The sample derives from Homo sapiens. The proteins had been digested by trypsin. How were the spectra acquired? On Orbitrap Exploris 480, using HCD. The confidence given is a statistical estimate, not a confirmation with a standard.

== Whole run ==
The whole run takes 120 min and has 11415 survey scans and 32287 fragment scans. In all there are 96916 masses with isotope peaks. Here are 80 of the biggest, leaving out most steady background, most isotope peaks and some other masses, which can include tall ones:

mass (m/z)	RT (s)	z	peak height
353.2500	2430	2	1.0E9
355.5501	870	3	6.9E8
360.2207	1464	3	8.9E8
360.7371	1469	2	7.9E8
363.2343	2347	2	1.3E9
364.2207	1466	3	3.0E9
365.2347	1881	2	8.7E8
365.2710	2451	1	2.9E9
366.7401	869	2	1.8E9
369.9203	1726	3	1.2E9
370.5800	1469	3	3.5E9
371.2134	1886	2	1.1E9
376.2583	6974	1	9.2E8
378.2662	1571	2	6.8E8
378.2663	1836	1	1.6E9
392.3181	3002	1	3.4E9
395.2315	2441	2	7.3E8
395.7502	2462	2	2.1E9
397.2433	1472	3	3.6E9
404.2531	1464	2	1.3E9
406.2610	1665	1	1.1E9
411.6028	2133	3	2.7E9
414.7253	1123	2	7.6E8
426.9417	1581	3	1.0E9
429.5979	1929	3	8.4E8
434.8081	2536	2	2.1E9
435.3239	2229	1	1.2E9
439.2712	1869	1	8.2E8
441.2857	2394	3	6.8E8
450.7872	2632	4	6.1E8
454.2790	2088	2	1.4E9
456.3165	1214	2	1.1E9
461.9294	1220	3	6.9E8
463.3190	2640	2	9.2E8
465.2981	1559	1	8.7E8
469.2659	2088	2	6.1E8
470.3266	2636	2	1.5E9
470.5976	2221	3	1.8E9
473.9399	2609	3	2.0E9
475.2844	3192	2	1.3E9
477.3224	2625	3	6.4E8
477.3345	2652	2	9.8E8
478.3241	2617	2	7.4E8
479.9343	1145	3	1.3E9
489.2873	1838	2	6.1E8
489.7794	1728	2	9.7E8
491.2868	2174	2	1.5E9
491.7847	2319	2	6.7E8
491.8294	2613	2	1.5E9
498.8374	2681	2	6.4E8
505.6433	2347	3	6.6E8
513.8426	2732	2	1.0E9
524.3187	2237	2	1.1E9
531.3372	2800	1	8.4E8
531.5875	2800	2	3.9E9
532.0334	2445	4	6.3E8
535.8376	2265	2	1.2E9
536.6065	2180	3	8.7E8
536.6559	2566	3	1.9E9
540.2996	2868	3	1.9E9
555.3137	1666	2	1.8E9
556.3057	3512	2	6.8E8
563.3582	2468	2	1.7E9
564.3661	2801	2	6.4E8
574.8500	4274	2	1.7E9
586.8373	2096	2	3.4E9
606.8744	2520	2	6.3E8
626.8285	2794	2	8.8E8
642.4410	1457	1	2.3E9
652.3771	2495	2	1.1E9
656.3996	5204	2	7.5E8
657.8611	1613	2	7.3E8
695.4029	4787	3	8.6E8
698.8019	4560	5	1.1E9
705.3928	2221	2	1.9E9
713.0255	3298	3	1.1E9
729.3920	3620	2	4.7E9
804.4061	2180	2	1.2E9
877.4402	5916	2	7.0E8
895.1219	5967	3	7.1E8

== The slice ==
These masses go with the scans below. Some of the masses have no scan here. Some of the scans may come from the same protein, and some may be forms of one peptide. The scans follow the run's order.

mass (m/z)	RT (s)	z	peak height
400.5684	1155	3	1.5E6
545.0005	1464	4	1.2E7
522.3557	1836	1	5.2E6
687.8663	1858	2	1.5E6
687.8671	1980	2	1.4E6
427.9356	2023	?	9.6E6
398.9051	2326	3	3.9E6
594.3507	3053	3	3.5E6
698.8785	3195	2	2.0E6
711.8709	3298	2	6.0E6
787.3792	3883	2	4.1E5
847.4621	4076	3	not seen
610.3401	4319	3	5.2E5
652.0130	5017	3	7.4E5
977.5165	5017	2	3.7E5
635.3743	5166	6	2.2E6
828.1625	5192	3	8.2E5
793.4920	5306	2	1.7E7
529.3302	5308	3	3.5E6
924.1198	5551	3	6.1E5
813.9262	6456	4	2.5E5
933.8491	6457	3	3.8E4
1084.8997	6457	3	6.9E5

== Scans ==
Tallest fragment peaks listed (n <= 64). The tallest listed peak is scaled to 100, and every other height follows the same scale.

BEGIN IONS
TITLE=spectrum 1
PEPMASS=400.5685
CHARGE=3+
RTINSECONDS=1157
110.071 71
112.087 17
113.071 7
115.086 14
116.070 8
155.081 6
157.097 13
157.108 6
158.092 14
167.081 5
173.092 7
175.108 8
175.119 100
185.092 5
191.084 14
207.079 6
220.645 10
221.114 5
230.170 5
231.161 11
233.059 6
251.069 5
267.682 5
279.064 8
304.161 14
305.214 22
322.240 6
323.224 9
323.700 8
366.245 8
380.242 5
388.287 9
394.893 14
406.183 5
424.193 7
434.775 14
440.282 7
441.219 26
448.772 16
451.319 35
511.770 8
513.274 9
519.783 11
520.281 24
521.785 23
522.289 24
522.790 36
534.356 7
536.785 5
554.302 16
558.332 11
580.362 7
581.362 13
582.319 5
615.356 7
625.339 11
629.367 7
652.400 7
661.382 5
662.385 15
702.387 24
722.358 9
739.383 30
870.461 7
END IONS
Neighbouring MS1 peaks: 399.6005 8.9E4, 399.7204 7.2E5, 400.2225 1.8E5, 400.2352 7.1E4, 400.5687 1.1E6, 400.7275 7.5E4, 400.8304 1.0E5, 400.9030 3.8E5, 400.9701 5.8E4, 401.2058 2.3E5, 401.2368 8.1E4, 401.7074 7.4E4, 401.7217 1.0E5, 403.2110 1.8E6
Assignments: 110.07 immonium H | 112.09 immonium R-NH3 | 157.11 y1-H2O | 158.09 y1-NH3 | 175.12 y1 | 221.11 y3²⁺ | 231.16 b1²⁺ | 304.16 y2 | 305.21 tag ion | 323.70 b3²⁺ | 380.24 b4²⁺ | 394.89 precursor-NH3³⁺ | 424.19 y3-NH3 | 441.22 y3 | 448.77 b5²⁺ | 554.30 y4 | 558.33 b2-NH3 | 625.34 y5 | 629.37 b3-NH3 | 722.36 y6-NH3 | 739.38 y6
Ranking:
1. (tmtpro)-RNALHER	0.99

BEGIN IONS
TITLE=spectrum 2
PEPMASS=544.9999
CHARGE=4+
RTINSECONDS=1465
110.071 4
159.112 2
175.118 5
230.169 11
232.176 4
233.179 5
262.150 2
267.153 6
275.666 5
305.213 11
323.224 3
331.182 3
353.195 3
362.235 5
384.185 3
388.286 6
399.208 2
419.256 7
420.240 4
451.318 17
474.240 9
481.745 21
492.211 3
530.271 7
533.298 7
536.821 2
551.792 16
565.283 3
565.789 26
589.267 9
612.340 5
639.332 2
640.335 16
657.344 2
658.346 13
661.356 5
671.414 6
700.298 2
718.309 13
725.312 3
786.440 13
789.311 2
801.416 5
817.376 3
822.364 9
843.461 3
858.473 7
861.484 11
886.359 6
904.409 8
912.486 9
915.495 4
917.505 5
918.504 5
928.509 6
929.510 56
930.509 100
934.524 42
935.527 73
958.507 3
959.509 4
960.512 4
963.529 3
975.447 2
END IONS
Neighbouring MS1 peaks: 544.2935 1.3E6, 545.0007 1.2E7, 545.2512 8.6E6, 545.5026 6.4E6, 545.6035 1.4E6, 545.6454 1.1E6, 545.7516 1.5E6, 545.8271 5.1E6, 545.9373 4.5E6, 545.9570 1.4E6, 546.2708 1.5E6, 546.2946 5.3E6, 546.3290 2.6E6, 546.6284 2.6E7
Assignments: 110.07 immonium H | 175.12 y1 | 262.15 y2 | 305.21 tag ion | 353.20 b3²⁺ | 399.21 y3 | 481.75 b6²⁺ | 530.27 b7²⁺ | 565.79 b8²⁺ | 789.31 y6-CH4SO | 886.36 y7-CH4SO
Ranking:
1. (tmtpro)-ERDEAGPAPPC(cam)M(ox)M(ox)HSR	0.90

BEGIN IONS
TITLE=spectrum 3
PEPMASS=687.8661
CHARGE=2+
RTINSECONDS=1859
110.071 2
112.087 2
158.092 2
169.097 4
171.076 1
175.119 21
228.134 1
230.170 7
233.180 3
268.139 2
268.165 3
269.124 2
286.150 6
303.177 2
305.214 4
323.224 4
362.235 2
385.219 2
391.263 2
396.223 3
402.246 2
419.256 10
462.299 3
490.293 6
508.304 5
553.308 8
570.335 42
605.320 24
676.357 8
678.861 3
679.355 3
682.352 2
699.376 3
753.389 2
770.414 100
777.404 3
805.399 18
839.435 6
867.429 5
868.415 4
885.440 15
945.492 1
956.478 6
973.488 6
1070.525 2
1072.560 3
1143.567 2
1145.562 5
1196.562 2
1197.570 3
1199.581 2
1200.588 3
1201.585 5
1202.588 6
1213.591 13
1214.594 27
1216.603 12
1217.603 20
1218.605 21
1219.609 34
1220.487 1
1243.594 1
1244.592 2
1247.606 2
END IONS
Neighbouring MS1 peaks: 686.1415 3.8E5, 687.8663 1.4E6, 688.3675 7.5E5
Assignments: 112.09 immonium R-NH3 | 158.09 y1-NH3 | 169.10 internal PA | 175.12 y1 | 228.13 internal VQ | 268.17 internal PAV | 286.15 y2-NH3 | 303.18 y2 | 305.21 tag ion | 385.22 y3-NH3 | 391.26 a1 | 396.22 internal PAVQ | 402.25 y3 | 419.26 b1 | 462.30 a2 | 490.29 b2 | 553.31 y5-NH3 | 570.34 y5 | 605.32 b3 | 676.36 b4 | 678.86 precursor-H2O²⁺ | 679.36 precursor-NH3²⁺ | 682.35 y6-NH3 | 699.38 y6 | 753.39 y7-NH3 | 770.41 y7 | 777.40 a5 | 805.40 b5 | 867.43 y8-H2O | 868.42 y8-NH3 | 885.44 y8 | 945.49 a7 | 956.48 y9 | 973.49 b7 | 1072.56 b8
Ranking:
1. (tmtpro)-NAN(deam)AEPAVQR	0.99

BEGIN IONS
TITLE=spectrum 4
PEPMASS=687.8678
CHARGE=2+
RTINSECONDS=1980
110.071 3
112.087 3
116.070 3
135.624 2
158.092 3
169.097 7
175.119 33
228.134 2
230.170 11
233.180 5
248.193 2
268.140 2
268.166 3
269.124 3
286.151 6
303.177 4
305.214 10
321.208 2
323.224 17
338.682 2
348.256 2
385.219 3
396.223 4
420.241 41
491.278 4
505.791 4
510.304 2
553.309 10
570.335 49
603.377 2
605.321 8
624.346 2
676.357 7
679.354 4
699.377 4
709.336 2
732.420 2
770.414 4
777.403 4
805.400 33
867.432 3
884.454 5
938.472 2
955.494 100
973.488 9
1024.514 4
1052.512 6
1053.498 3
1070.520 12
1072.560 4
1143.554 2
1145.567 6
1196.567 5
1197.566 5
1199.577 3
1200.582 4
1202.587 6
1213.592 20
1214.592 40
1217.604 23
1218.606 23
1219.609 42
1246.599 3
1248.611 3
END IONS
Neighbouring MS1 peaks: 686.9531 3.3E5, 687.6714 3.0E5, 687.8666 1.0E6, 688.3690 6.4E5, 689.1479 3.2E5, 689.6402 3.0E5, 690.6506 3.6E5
The same precursor as scan 3, but 2 min later. A modification may sit on another residue here, which would move the fragments between the two sites. The peaks in common include scan 3's b5, b7, b8, y1, y2, y5, y6 and y7.
Assignments: 112.09 immonium R-NH3 | 158.09 y1-NH3 | 169.10 internal PA | 175.12 y1 | 228.13 internal VQ | 268.17 internal PAV | 286.15 y2-NH3 | 303.18 y2 | 305.21 tag ion | 385.22 y3-NH3 | 396.22 internal PAVQ | 420.24 b1 | 491.28 b2 | 553.31 y5-NH3 | 570.34 y5 | 605.32 b3 | 676.36 b4 | 679.35 precursor-NH3²⁺ | 699.38 y6 | 770.41 y7 | 777.40 a5 | 805.40 b5 | 867.43 y8-NH3 | 884.45 y8 | 938.47 y9-NH3 | 955.49 y9 | 973.49 b7 | 1072.56 b8
Ranking:
1. (tmtpro)-N(deam)ANAEPAVQR	0.99

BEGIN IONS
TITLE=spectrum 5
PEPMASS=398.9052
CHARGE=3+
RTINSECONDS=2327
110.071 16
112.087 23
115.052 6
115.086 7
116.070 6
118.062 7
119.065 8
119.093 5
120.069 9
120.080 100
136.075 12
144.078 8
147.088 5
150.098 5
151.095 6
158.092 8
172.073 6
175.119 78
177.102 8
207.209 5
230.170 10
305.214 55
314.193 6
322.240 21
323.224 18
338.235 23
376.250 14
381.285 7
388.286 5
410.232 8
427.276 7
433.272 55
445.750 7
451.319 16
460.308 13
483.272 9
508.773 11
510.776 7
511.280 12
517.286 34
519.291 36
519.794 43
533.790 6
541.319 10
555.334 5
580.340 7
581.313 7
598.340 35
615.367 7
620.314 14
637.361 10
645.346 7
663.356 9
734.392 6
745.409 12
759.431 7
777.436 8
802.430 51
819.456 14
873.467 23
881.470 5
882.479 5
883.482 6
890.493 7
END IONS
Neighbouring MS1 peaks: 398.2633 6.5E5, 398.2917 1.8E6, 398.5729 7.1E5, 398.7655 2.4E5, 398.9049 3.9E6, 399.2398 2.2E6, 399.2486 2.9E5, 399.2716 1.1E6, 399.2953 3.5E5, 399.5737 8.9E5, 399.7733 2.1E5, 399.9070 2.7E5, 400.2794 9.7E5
Assignments: 112.09 immonium R-NH3 | 120.08 immonium F | 144.08 internal GN-CO | 158.09 y1-NH3 | 172.07 internal GN | 175.12 y1 | 305.21 tag ion | 314.19 y2-NH3 | 376.25 b1 | 410.23 y7²⁺ | 427.28 y3-NH3 | 433.27 b2 | 541.32 y4-NH3 | 580.34 b3 | 598.34 y5-NH3 | 615.37 y5 | 637.36 b4 | 745.41 y6-NH3 | 802.43 y7-NH3 | 819.46 y7
Ranking:
1. (tmtpro)-AGFGNLRR	0.98

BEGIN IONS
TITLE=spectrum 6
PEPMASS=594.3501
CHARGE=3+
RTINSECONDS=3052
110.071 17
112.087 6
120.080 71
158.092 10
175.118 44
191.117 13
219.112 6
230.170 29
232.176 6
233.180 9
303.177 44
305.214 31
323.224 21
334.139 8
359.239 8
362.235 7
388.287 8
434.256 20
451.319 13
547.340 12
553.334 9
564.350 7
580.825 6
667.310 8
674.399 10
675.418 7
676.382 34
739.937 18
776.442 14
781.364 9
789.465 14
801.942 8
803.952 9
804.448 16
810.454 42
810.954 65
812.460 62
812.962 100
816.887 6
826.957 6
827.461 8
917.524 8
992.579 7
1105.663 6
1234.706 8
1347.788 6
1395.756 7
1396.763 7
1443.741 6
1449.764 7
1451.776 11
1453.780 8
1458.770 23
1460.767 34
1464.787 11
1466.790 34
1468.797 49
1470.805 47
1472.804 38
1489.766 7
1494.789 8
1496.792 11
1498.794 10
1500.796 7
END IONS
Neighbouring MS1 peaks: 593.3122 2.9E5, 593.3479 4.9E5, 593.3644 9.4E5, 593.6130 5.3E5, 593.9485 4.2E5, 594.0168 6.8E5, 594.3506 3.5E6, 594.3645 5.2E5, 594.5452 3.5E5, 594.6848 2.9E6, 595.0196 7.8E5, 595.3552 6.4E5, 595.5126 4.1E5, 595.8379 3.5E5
Assignments: 112.09 immonium R-NH3 | 158.09 y1-NH3 | 175.12 y1 | 303.18 y2 | 305.21 tag ion | 434.26 b1 | 547.34 b2 | 553.33 y6²⁺ | 674.40 y8²⁺ | 675.42 b6²⁺ | 676.38 b3 | 739.94 b7²⁺ | 789.47 b4 | 917.52 b5 | 992.58 y5 | 1105.66 y6 | 1234.71 y7 | 1347.79 y8
Ranking:
1. (tmtpro)-ELELQK(tmtpro)EQR	0.99

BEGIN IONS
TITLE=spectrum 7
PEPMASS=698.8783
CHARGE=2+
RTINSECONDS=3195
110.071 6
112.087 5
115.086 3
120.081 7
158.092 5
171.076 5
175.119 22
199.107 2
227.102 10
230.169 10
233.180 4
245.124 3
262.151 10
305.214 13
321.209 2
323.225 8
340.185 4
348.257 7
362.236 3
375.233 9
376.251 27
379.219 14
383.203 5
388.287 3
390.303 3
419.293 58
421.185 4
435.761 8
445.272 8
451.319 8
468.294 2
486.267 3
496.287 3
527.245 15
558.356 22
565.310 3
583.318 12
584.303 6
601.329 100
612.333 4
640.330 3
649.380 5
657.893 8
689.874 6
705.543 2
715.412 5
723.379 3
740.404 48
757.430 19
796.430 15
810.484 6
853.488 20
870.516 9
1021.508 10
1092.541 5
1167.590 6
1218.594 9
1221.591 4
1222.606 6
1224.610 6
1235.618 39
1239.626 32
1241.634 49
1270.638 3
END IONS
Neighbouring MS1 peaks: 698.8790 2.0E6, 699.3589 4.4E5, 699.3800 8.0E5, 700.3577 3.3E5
Assignments: 112.09 immonium R-NH3 | 158.09 y1-NH3 | 175.12 y1 | 199.11 internal PE-CO | 227.10 internal PE | 245.12 y2-NH3 | 262.15 y2 | 305.21 tag ion | 340.19 internal PEI | 348.26 a1 | 375.23 y3 | 376.25 b1 | 379.22 y6²⁺ | 383.20 internal RPE | 421.19 internal C(triox)IR | 435.76 y7²⁺ | 486.27 y4-H2O | 496.29 internal IRPE | 527.25 b2 | 583.32 y5-H2O | 584.30 y5-NH3 | 601.33 y5 | 612.33 a3 | 640.33 b3 | 689.87 precursor-H2O²⁺ | 740.40 y6-NH3 | 757.43 y6 | 796.43 b4 | 853.49 y7-NH3 | 870.52 y7 | 1021.51 y8
Ranking:
1. (tmtpro)-AC(triox)IRPEISR	0.90

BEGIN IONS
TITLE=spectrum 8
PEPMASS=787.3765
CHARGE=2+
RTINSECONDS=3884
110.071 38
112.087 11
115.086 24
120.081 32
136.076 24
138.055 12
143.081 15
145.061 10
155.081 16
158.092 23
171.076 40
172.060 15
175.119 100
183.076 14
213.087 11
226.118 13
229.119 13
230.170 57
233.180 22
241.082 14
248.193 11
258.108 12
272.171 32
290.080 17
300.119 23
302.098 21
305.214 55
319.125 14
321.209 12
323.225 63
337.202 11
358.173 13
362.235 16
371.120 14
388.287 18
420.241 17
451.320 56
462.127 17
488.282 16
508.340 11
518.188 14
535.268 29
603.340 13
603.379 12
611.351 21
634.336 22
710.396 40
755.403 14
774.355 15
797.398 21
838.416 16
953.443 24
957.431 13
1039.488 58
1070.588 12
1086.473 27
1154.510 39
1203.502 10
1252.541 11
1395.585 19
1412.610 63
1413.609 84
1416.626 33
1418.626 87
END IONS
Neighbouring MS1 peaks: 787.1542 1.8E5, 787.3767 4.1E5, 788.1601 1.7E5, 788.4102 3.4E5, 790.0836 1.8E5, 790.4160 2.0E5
Assignments: 112.09 immonium R-NH3 | 136.08 immonium Y | 158.09 y1-NH3 | 175.12 y1 | 305.21 tag ion | 358.17 y3-NH3 | 420.24 b1 | 488.28 y4 | 535.27 b2 | 634.34 b3 | 797.40 b4 | 957.43 b5 | 1039.49 y8 | 1086.47 b6 | 1154.51 y9
Ranking:
1. (tmtpro)-DDVYC(cam)ELAER	0.99

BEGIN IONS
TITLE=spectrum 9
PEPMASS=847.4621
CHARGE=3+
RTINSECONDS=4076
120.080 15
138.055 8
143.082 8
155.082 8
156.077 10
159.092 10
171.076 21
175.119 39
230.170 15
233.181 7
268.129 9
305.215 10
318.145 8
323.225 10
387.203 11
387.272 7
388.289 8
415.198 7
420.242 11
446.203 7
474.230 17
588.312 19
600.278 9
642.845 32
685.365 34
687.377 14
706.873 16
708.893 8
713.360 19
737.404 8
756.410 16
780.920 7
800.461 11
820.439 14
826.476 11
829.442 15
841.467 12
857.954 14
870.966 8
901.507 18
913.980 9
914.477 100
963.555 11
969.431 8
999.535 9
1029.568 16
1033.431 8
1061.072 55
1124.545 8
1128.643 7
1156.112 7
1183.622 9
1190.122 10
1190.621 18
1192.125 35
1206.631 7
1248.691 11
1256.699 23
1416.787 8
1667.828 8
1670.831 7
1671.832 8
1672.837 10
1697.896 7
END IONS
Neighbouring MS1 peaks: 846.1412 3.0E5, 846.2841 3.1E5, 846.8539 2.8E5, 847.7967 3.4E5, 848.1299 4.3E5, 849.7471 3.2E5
Assignments: 175.12 y1 | 305.22 tag ion | 387.27 y3 | 420.24 b1 | 642.85 b9²⁺ | 687.38 y7 | 706.87 b10²⁺ | 756.41 b11²⁺ | 800.46 y8 | 820.44 b12²⁺ | 826.48 b5-NH3 | 841.47 precursor-H2O³⁺ | 870.97 b13²⁺ | 901.51 y9 | 1029.57 y10 | 1061.07 y20²⁺ | 1128.64 y11 | 1183.62 b20²⁺ | 1256.70 y12 | 1697.90 y16
Ranking:
1. (tmtpro)-DGRPLPQTDQVQTLGGGEVLR	0.99

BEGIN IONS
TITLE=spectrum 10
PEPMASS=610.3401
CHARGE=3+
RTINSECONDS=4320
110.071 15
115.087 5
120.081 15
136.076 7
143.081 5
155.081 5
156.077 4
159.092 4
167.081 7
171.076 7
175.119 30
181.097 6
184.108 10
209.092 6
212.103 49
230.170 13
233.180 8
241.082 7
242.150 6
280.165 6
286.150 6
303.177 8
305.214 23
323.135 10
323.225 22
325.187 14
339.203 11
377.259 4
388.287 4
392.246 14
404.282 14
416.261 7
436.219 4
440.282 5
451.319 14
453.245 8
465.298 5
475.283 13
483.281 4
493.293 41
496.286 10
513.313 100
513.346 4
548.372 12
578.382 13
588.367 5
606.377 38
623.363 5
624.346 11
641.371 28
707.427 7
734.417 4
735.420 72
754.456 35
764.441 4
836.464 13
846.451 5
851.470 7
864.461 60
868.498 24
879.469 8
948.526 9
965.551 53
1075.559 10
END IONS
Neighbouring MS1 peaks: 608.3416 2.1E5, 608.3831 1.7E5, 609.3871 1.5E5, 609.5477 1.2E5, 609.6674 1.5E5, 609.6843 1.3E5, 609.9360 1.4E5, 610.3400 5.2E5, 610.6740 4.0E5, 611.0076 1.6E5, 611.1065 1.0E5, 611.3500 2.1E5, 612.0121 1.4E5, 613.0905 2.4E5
Assignments: 175.12 y1 | 184.11 internal PN-CO | 212.10 internal PN | 242.15 internal LQ | 286.15 y2-NH3 | 303.18 y2 | 305.21 tag ion | 325.19 internal PNL | 339.20 internal LQP | 392.25 b1 | 416.26 y3 | 453.25 internal PNLQ | 465.30 a2 | 475.28 b2-H2O | 483.28 y8²⁺ | 493.29 b2 | 496.29 y4-NH3 | 513.31 y4 | 578.38 a3 | 588.37 b3-H2O | 606.38 b3 | 624.35 y5-NH3 | 641.37 y5 | 707.43 a4 | 735.42 b4 | 754.46 y6 | 836.46 a5 | 846.45 b5-H2O | 851.47 y7-NH3 | 864.46 b5 | 868.50 y7 | 948.53 y8-NH3 | 965.55 y8 | 1075.56 b7
Ranking:
1. (tmtpro)-STLEEPNLQPLQR	0.99

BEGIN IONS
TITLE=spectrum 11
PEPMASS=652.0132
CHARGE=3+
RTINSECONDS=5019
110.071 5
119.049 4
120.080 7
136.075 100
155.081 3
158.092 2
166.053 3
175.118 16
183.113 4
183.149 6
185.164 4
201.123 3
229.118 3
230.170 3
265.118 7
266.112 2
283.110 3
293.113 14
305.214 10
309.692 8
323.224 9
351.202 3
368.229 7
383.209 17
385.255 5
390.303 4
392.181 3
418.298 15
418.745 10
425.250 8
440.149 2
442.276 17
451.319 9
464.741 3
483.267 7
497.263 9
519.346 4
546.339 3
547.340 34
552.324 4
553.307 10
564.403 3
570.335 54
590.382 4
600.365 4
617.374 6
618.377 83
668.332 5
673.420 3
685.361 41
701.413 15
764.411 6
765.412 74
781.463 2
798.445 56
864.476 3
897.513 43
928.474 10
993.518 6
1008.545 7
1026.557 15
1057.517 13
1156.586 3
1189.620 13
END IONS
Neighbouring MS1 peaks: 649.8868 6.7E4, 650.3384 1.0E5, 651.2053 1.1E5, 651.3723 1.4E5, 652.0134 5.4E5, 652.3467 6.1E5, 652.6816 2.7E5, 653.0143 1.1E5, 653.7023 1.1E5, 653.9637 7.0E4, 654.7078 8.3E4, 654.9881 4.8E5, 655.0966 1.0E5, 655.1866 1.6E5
Assignments: 136.08 immonium Y | 155.08 internal GP | 158.09 y1-NH3 | 175.12 y1 | 201.12 internal EV-CO | 229.12 internal EV | 265.12 internal YE-CO | 293.11 internal YE | 305.21 tag ion | 368.23 y3-NH3 | 385.26 y3 | 390.30 a1 | 392.18 internal YEV | 418.30 b1 | 425.25 y4-NH3 | 440.15 internal M(ox)YE | 442.28 y4 | 519.35 a2 | 547.34 b2 | 553.31 y5-NH3 | 570.34 y5 | 590.38 a3 | 600.37 b3-H2O | 618.38 b3 | 668.33 y6-NH3 | 685.36 y6 | 701.41 b4-CH4SO | 765.41 b4 | 798.45 y7 | 864.48 b5-CH4SO | 897.51 y8 | 928.47 b5 | 993.52 b6-CH4SO | 1008.55 y9-H2O | 1026.56 y9 | 1057.52 b6 | 1156.59 b7 | 1189.62 y10
Ranking:
1. (tmtpro)-LEAM(ox)YEVIDQGPIR	0.99

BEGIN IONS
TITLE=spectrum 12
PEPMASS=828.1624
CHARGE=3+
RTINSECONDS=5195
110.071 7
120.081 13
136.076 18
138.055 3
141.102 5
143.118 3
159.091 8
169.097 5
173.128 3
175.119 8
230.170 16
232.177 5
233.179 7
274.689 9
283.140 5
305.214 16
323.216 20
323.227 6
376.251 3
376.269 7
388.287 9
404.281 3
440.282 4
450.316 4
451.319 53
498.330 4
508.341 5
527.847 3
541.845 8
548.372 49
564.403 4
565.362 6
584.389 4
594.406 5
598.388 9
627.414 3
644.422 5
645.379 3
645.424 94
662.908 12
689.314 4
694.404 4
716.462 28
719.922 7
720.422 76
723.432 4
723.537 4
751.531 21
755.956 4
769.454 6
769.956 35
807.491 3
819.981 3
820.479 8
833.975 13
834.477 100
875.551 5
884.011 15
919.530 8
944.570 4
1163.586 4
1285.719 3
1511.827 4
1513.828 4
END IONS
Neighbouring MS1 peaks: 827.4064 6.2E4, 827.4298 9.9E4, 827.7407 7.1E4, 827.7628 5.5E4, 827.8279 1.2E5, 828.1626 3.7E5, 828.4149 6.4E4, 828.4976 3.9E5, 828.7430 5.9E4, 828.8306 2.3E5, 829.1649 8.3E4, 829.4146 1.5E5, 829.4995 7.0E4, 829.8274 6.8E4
Assignments: 120.08 immonium F | 141.10 internal AP-CO | 169.10 internal AP | 274.69 y2²⁺ | 305.21 tag ion | 323.22 y3²⁺ | 451.32 y1 | 548.37 y2 | 627.41 y3-H2O | 645.42 y3 | 716.46 y4 | 720.42 b7²⁺ | 769.96 b8²⁺ | 834.48 b9²⁺ | 884.01 b10²⁺ | 919.53 b11²⁺ | 944.57 y6
Ranking:
1. (tmtpro)-K(tmtpro)PFSIEEVEVAPPK(tmtpro)	0.99

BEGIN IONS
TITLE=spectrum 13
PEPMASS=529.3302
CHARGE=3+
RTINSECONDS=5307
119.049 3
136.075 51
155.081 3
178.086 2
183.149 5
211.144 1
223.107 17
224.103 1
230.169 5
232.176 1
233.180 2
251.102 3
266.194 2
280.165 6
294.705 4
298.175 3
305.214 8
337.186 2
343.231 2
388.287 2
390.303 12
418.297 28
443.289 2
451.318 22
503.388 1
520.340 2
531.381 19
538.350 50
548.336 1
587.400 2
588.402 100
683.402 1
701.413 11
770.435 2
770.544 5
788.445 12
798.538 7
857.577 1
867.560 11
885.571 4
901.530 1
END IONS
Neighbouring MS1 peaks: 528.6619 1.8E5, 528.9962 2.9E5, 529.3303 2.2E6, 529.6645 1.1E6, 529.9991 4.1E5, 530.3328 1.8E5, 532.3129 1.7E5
Assignments: 136.08 immonium Y | 155.08 internal GP | 183.15 internal PL-CO | 211.14 internal PL | 223.11 internal SY-CO | 251.10 internal SY | 280.17 internal PLS-H2O | 298.18 internal PLS | 305.21 tag ion | 390.30 a1 | 418.30 b1 | 451.32 y1 | 503.39 a2 | 520.34 y2-H2O | 531.38 b2 | 538.35 y2 | 588.40 b3 | 683.40 y3-H2O | 701.41 y3 | 770.44 y4-H2O | 770.54 a5 | 788.45 y4 | 798.54 b5 | 857.58 a6 | 867.56 b6-H2O | 885.57 b6 | 901.53 y5
Ranking:
1. (tmtpro)-ILGPLSYSK(tmtpro)	0.99

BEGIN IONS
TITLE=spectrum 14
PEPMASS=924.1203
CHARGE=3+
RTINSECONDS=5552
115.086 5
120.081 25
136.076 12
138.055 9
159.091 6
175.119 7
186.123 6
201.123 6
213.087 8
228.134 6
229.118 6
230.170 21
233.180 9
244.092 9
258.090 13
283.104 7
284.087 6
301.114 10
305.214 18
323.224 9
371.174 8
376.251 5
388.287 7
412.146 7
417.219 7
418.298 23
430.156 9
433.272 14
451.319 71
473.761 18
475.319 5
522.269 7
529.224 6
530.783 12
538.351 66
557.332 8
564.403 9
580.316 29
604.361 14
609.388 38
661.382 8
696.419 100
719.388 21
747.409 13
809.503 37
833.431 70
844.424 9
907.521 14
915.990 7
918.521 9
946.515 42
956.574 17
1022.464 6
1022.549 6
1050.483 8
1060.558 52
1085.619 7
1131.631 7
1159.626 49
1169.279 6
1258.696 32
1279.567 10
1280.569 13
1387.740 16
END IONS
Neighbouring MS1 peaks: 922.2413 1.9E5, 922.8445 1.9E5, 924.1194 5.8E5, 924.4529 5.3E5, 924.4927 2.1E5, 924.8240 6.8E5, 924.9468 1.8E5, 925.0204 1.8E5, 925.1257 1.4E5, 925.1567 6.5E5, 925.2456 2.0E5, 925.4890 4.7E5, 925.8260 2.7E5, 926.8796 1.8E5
Assignments: 159.09 immonium W | 305.21 tag ion | 433.27 b1 | 451.32 y1 | 564.40 y2 | 747.41 b3 | 907.52 y5 | 1022.46 b5 | 1022.55 y6 | 1279.57 b7 | 1280.57 b7 M+1
Ranking:
1. (tmtpro)-QWQC(cam)DQEPC(cam)LVDPDMIK(tmtpro)	0.90

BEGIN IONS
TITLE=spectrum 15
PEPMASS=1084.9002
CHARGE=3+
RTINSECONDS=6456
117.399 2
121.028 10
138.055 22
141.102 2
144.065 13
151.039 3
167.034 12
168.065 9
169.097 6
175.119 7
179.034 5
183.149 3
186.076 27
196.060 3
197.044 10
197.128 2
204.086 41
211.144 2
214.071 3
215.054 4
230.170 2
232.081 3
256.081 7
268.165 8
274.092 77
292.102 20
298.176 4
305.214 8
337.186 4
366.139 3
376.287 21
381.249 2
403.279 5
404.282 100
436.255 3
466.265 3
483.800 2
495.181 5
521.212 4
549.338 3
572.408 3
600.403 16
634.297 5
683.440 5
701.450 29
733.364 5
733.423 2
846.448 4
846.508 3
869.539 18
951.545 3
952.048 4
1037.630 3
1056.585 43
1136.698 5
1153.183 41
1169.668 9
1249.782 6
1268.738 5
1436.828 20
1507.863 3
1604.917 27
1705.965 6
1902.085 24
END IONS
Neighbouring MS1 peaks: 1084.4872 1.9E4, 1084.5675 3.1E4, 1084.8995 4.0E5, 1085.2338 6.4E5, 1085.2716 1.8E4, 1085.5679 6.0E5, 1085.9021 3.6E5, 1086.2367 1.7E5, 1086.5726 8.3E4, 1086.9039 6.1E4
Assignments: 138.06 HexNAc fragment | 141.10 internal PA-CO | 144.07 HexNAc fragment | 168.07 HexNAc-2H2O | 169.10 internal PA | 175.12 y1 | 183.15 internal IP-CO | 186.08 HexNAc-H2O | 197.13 internal PV | 204.09 HexNAc | 211.14 internal IP | 268.17 internal PAV | 274.09 NeuAc-H2O | 292.10 NeuAc | 298.18 internal PVT | 305.21 tag ion | 337.19 internal PAPA | 366.14 HexHexNAc | 376.29 a1 | 381.25 internal PAVI | 404.28 b1 | 436.26 internal PAPAV | 466.27 internal PVTPA | 521.21 y4 | 549.34 internal PAPAVI | 572.41 a3 | 600.40 b3 | 634.30 y5 | 683.44 b4-H2O | 701.45 b4 | 733.36 y6 | 846.45 y7 | 869.54 b6 | 951.55 y18²⁺ | 952.05 y18²⁺ M+1 | 1037.63 b8 | 1056.59 y9 | 1136.70 b9 | 1153.18 Y0²⁺ | 1169.67 y10 | 1249.78 b10 | 1268.74 y11 | 1436.83 y13 | 1507.86 y14 | 1604.92 y15 | 1705.97 y16 | 1902.09 y18
Ranking:
1. (tmtpro)-VPVT(O-HexNAc1Hex1NeuAc2)PAPAVIPILVIAC(cam)DR	0.90

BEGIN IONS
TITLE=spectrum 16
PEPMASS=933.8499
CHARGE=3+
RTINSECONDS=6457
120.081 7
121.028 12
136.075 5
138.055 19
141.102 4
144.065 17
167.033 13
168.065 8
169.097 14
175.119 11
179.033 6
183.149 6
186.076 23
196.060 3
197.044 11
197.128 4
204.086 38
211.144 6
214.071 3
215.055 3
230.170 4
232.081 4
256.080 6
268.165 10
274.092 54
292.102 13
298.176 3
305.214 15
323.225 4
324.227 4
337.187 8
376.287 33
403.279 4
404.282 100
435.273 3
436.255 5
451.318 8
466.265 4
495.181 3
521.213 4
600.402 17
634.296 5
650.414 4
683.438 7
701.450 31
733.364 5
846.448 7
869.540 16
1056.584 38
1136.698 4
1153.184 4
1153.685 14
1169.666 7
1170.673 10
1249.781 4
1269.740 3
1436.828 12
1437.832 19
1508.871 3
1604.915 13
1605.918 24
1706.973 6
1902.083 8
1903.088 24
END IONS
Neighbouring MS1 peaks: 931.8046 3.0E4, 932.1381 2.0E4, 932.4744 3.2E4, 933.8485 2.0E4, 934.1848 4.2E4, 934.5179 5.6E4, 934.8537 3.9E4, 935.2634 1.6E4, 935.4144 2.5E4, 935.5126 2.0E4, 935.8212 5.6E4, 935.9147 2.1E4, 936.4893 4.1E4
Assignments: 138.06 HexNAc fragment | 141.10 internal PA-CO | 144.07 HexNAc fragment | 168.07 HexNAc-2H2O | 169.10 internal PA | 175.12 y1 | 183.15 internal IP-CO | 186.08 HexNAc-H2O | 197.13 internal PV | 204.09 HexNAc | 211.14 internal IP | 268.17 internal PAV | 274.09 NeuAc-H2O | 292.10 NeuAc | 298.18 internal PVT | 305.21 tag ion | 324.23 internal IPI | 337.19 internal PAPA | 376.29 a1 | 404.28 b1 | 436.26 internal PAPAV | 466.27 internal PVTPA | 521.21 y4 | 600.40 b3 | 634.30 y5 | 683.44 b4-H2O | 701.45 b4 | 733.36 y6 | 846.45 y7 | 869.54 b6 | 1056.58 y9 | 1136.70 b9 | 1153.18 Y0²⁺ | 1169.67 y10 | 1170.67 y10 M+1 | 1249.78 b10 | 1436.83 y13 | 1437.83 y13 M+1 | 1604.92 y15 | 1605.92 y15 M+1 | 1902.08 y18
Ranking:
1. (tmtpro)-VPVT(O-HexNAc1NeuAc1)PAPAVIPILVIAC(cam)DR	0.90

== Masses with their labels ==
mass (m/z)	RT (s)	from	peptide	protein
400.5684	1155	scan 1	(tmtpro)-RNALHER	SPTAN1
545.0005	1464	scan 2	(tmtpro)-ERDEAGPAPPC(cam)M(ox)M(ox)HSR	TINAGL1
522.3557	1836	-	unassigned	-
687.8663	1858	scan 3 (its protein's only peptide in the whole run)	(tmtpro)-NAN(deam)AEPAVQR	CD99 (rests on one peptide)
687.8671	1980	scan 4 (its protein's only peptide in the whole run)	(tmtpro)-N(deam)ANAEPAVQR	CD99 (rests on one peptide)
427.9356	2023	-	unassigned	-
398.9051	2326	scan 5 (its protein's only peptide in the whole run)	(tmtpro)-AGFGNLRR	FGL2 (rests on one peptide)
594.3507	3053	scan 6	(tmtpro)-ELELQK(tmtpro)EQR	SPTAN1
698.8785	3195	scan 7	(tmtpro)-AC(triox)IRPEISR	MGAT1
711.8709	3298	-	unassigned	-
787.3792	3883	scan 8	(tmtpro)-DDVYC(cam)ELAER	CCDC80
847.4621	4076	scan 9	(tmtpro)-DGRPLPQTDQVQTLGGGEVLR	HMCN1
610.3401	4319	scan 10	(tmtpro)-STLEEPNLQPLQR	CCDC80
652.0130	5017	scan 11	(tmtpro)-LEAM(ox)YEVIDQGPIR	CCDC80
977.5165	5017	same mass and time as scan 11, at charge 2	(tmtpro)-LEAM(ox)YEVIDQGPIR	CCDC80
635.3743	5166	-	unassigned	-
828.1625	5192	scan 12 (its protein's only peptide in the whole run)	(tmtpro)-K(tmtpro)PFSIEEVEVAPPK(tmtpro)	ADH1A (or a close relative) (rests on one peptide)
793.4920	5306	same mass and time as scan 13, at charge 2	(tmtpro)-ILGPLSYSK(tmtpro)	LUM
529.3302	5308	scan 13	(tmtpro)-ILGPLSYSK(tmtpro)	LUM
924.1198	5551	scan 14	(tmtpro)-QWQC(cam)DQEPC(cam)LVDPDMIK(tmtpro)	TINAGL1
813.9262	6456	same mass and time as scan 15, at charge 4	(tmtpro)-VPVT(O-HexNAc1Hex1NeuAc2)PAPAVIPILVIAC(cam)DR	MGAT1
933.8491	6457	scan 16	(tmtpro)-VPVT(O-HexNAc1NeuAc1)PAPAVIPILVIAC(cam)DR	MGAT1
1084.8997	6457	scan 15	(tmtpro)-VPVT(O-HexNAc1Hex1NeuAc2)PAPAVIPILVIAC(cam)DR	MGAT1

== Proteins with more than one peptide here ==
- Scans 1 and 6: 2 peptides of Spectrin alpha chain, non-erythrocytic 1 (SPTAN1, Q13813). These scans cover residues 555-561 and 2190-2198 of its 2472 residues.
- Scans 2 and 14: 2 peptides of Tubulointerstitial nephritis antigen-like (TINAGL1, Q9GZM7). These scans cover residues 132-148 and 299-314 of its 467 residues.
- Scans 7, 15 and 16: 2 peptides of Alpha-1,3-mannosyl-glycoprotein 2-beta-N-acetylglucosaminyltransferase (MGAT1, P26572). These scans cover residues 97-115 and 302-310 of its 445 residues.
- Scans 8, 10 and 11: 3 peptides of Coiled-coil domain-containing protein 80 (CCDC80, Q76M96). These scans cover residues 64-76, 173-182 and 254-267 of its 950 residues.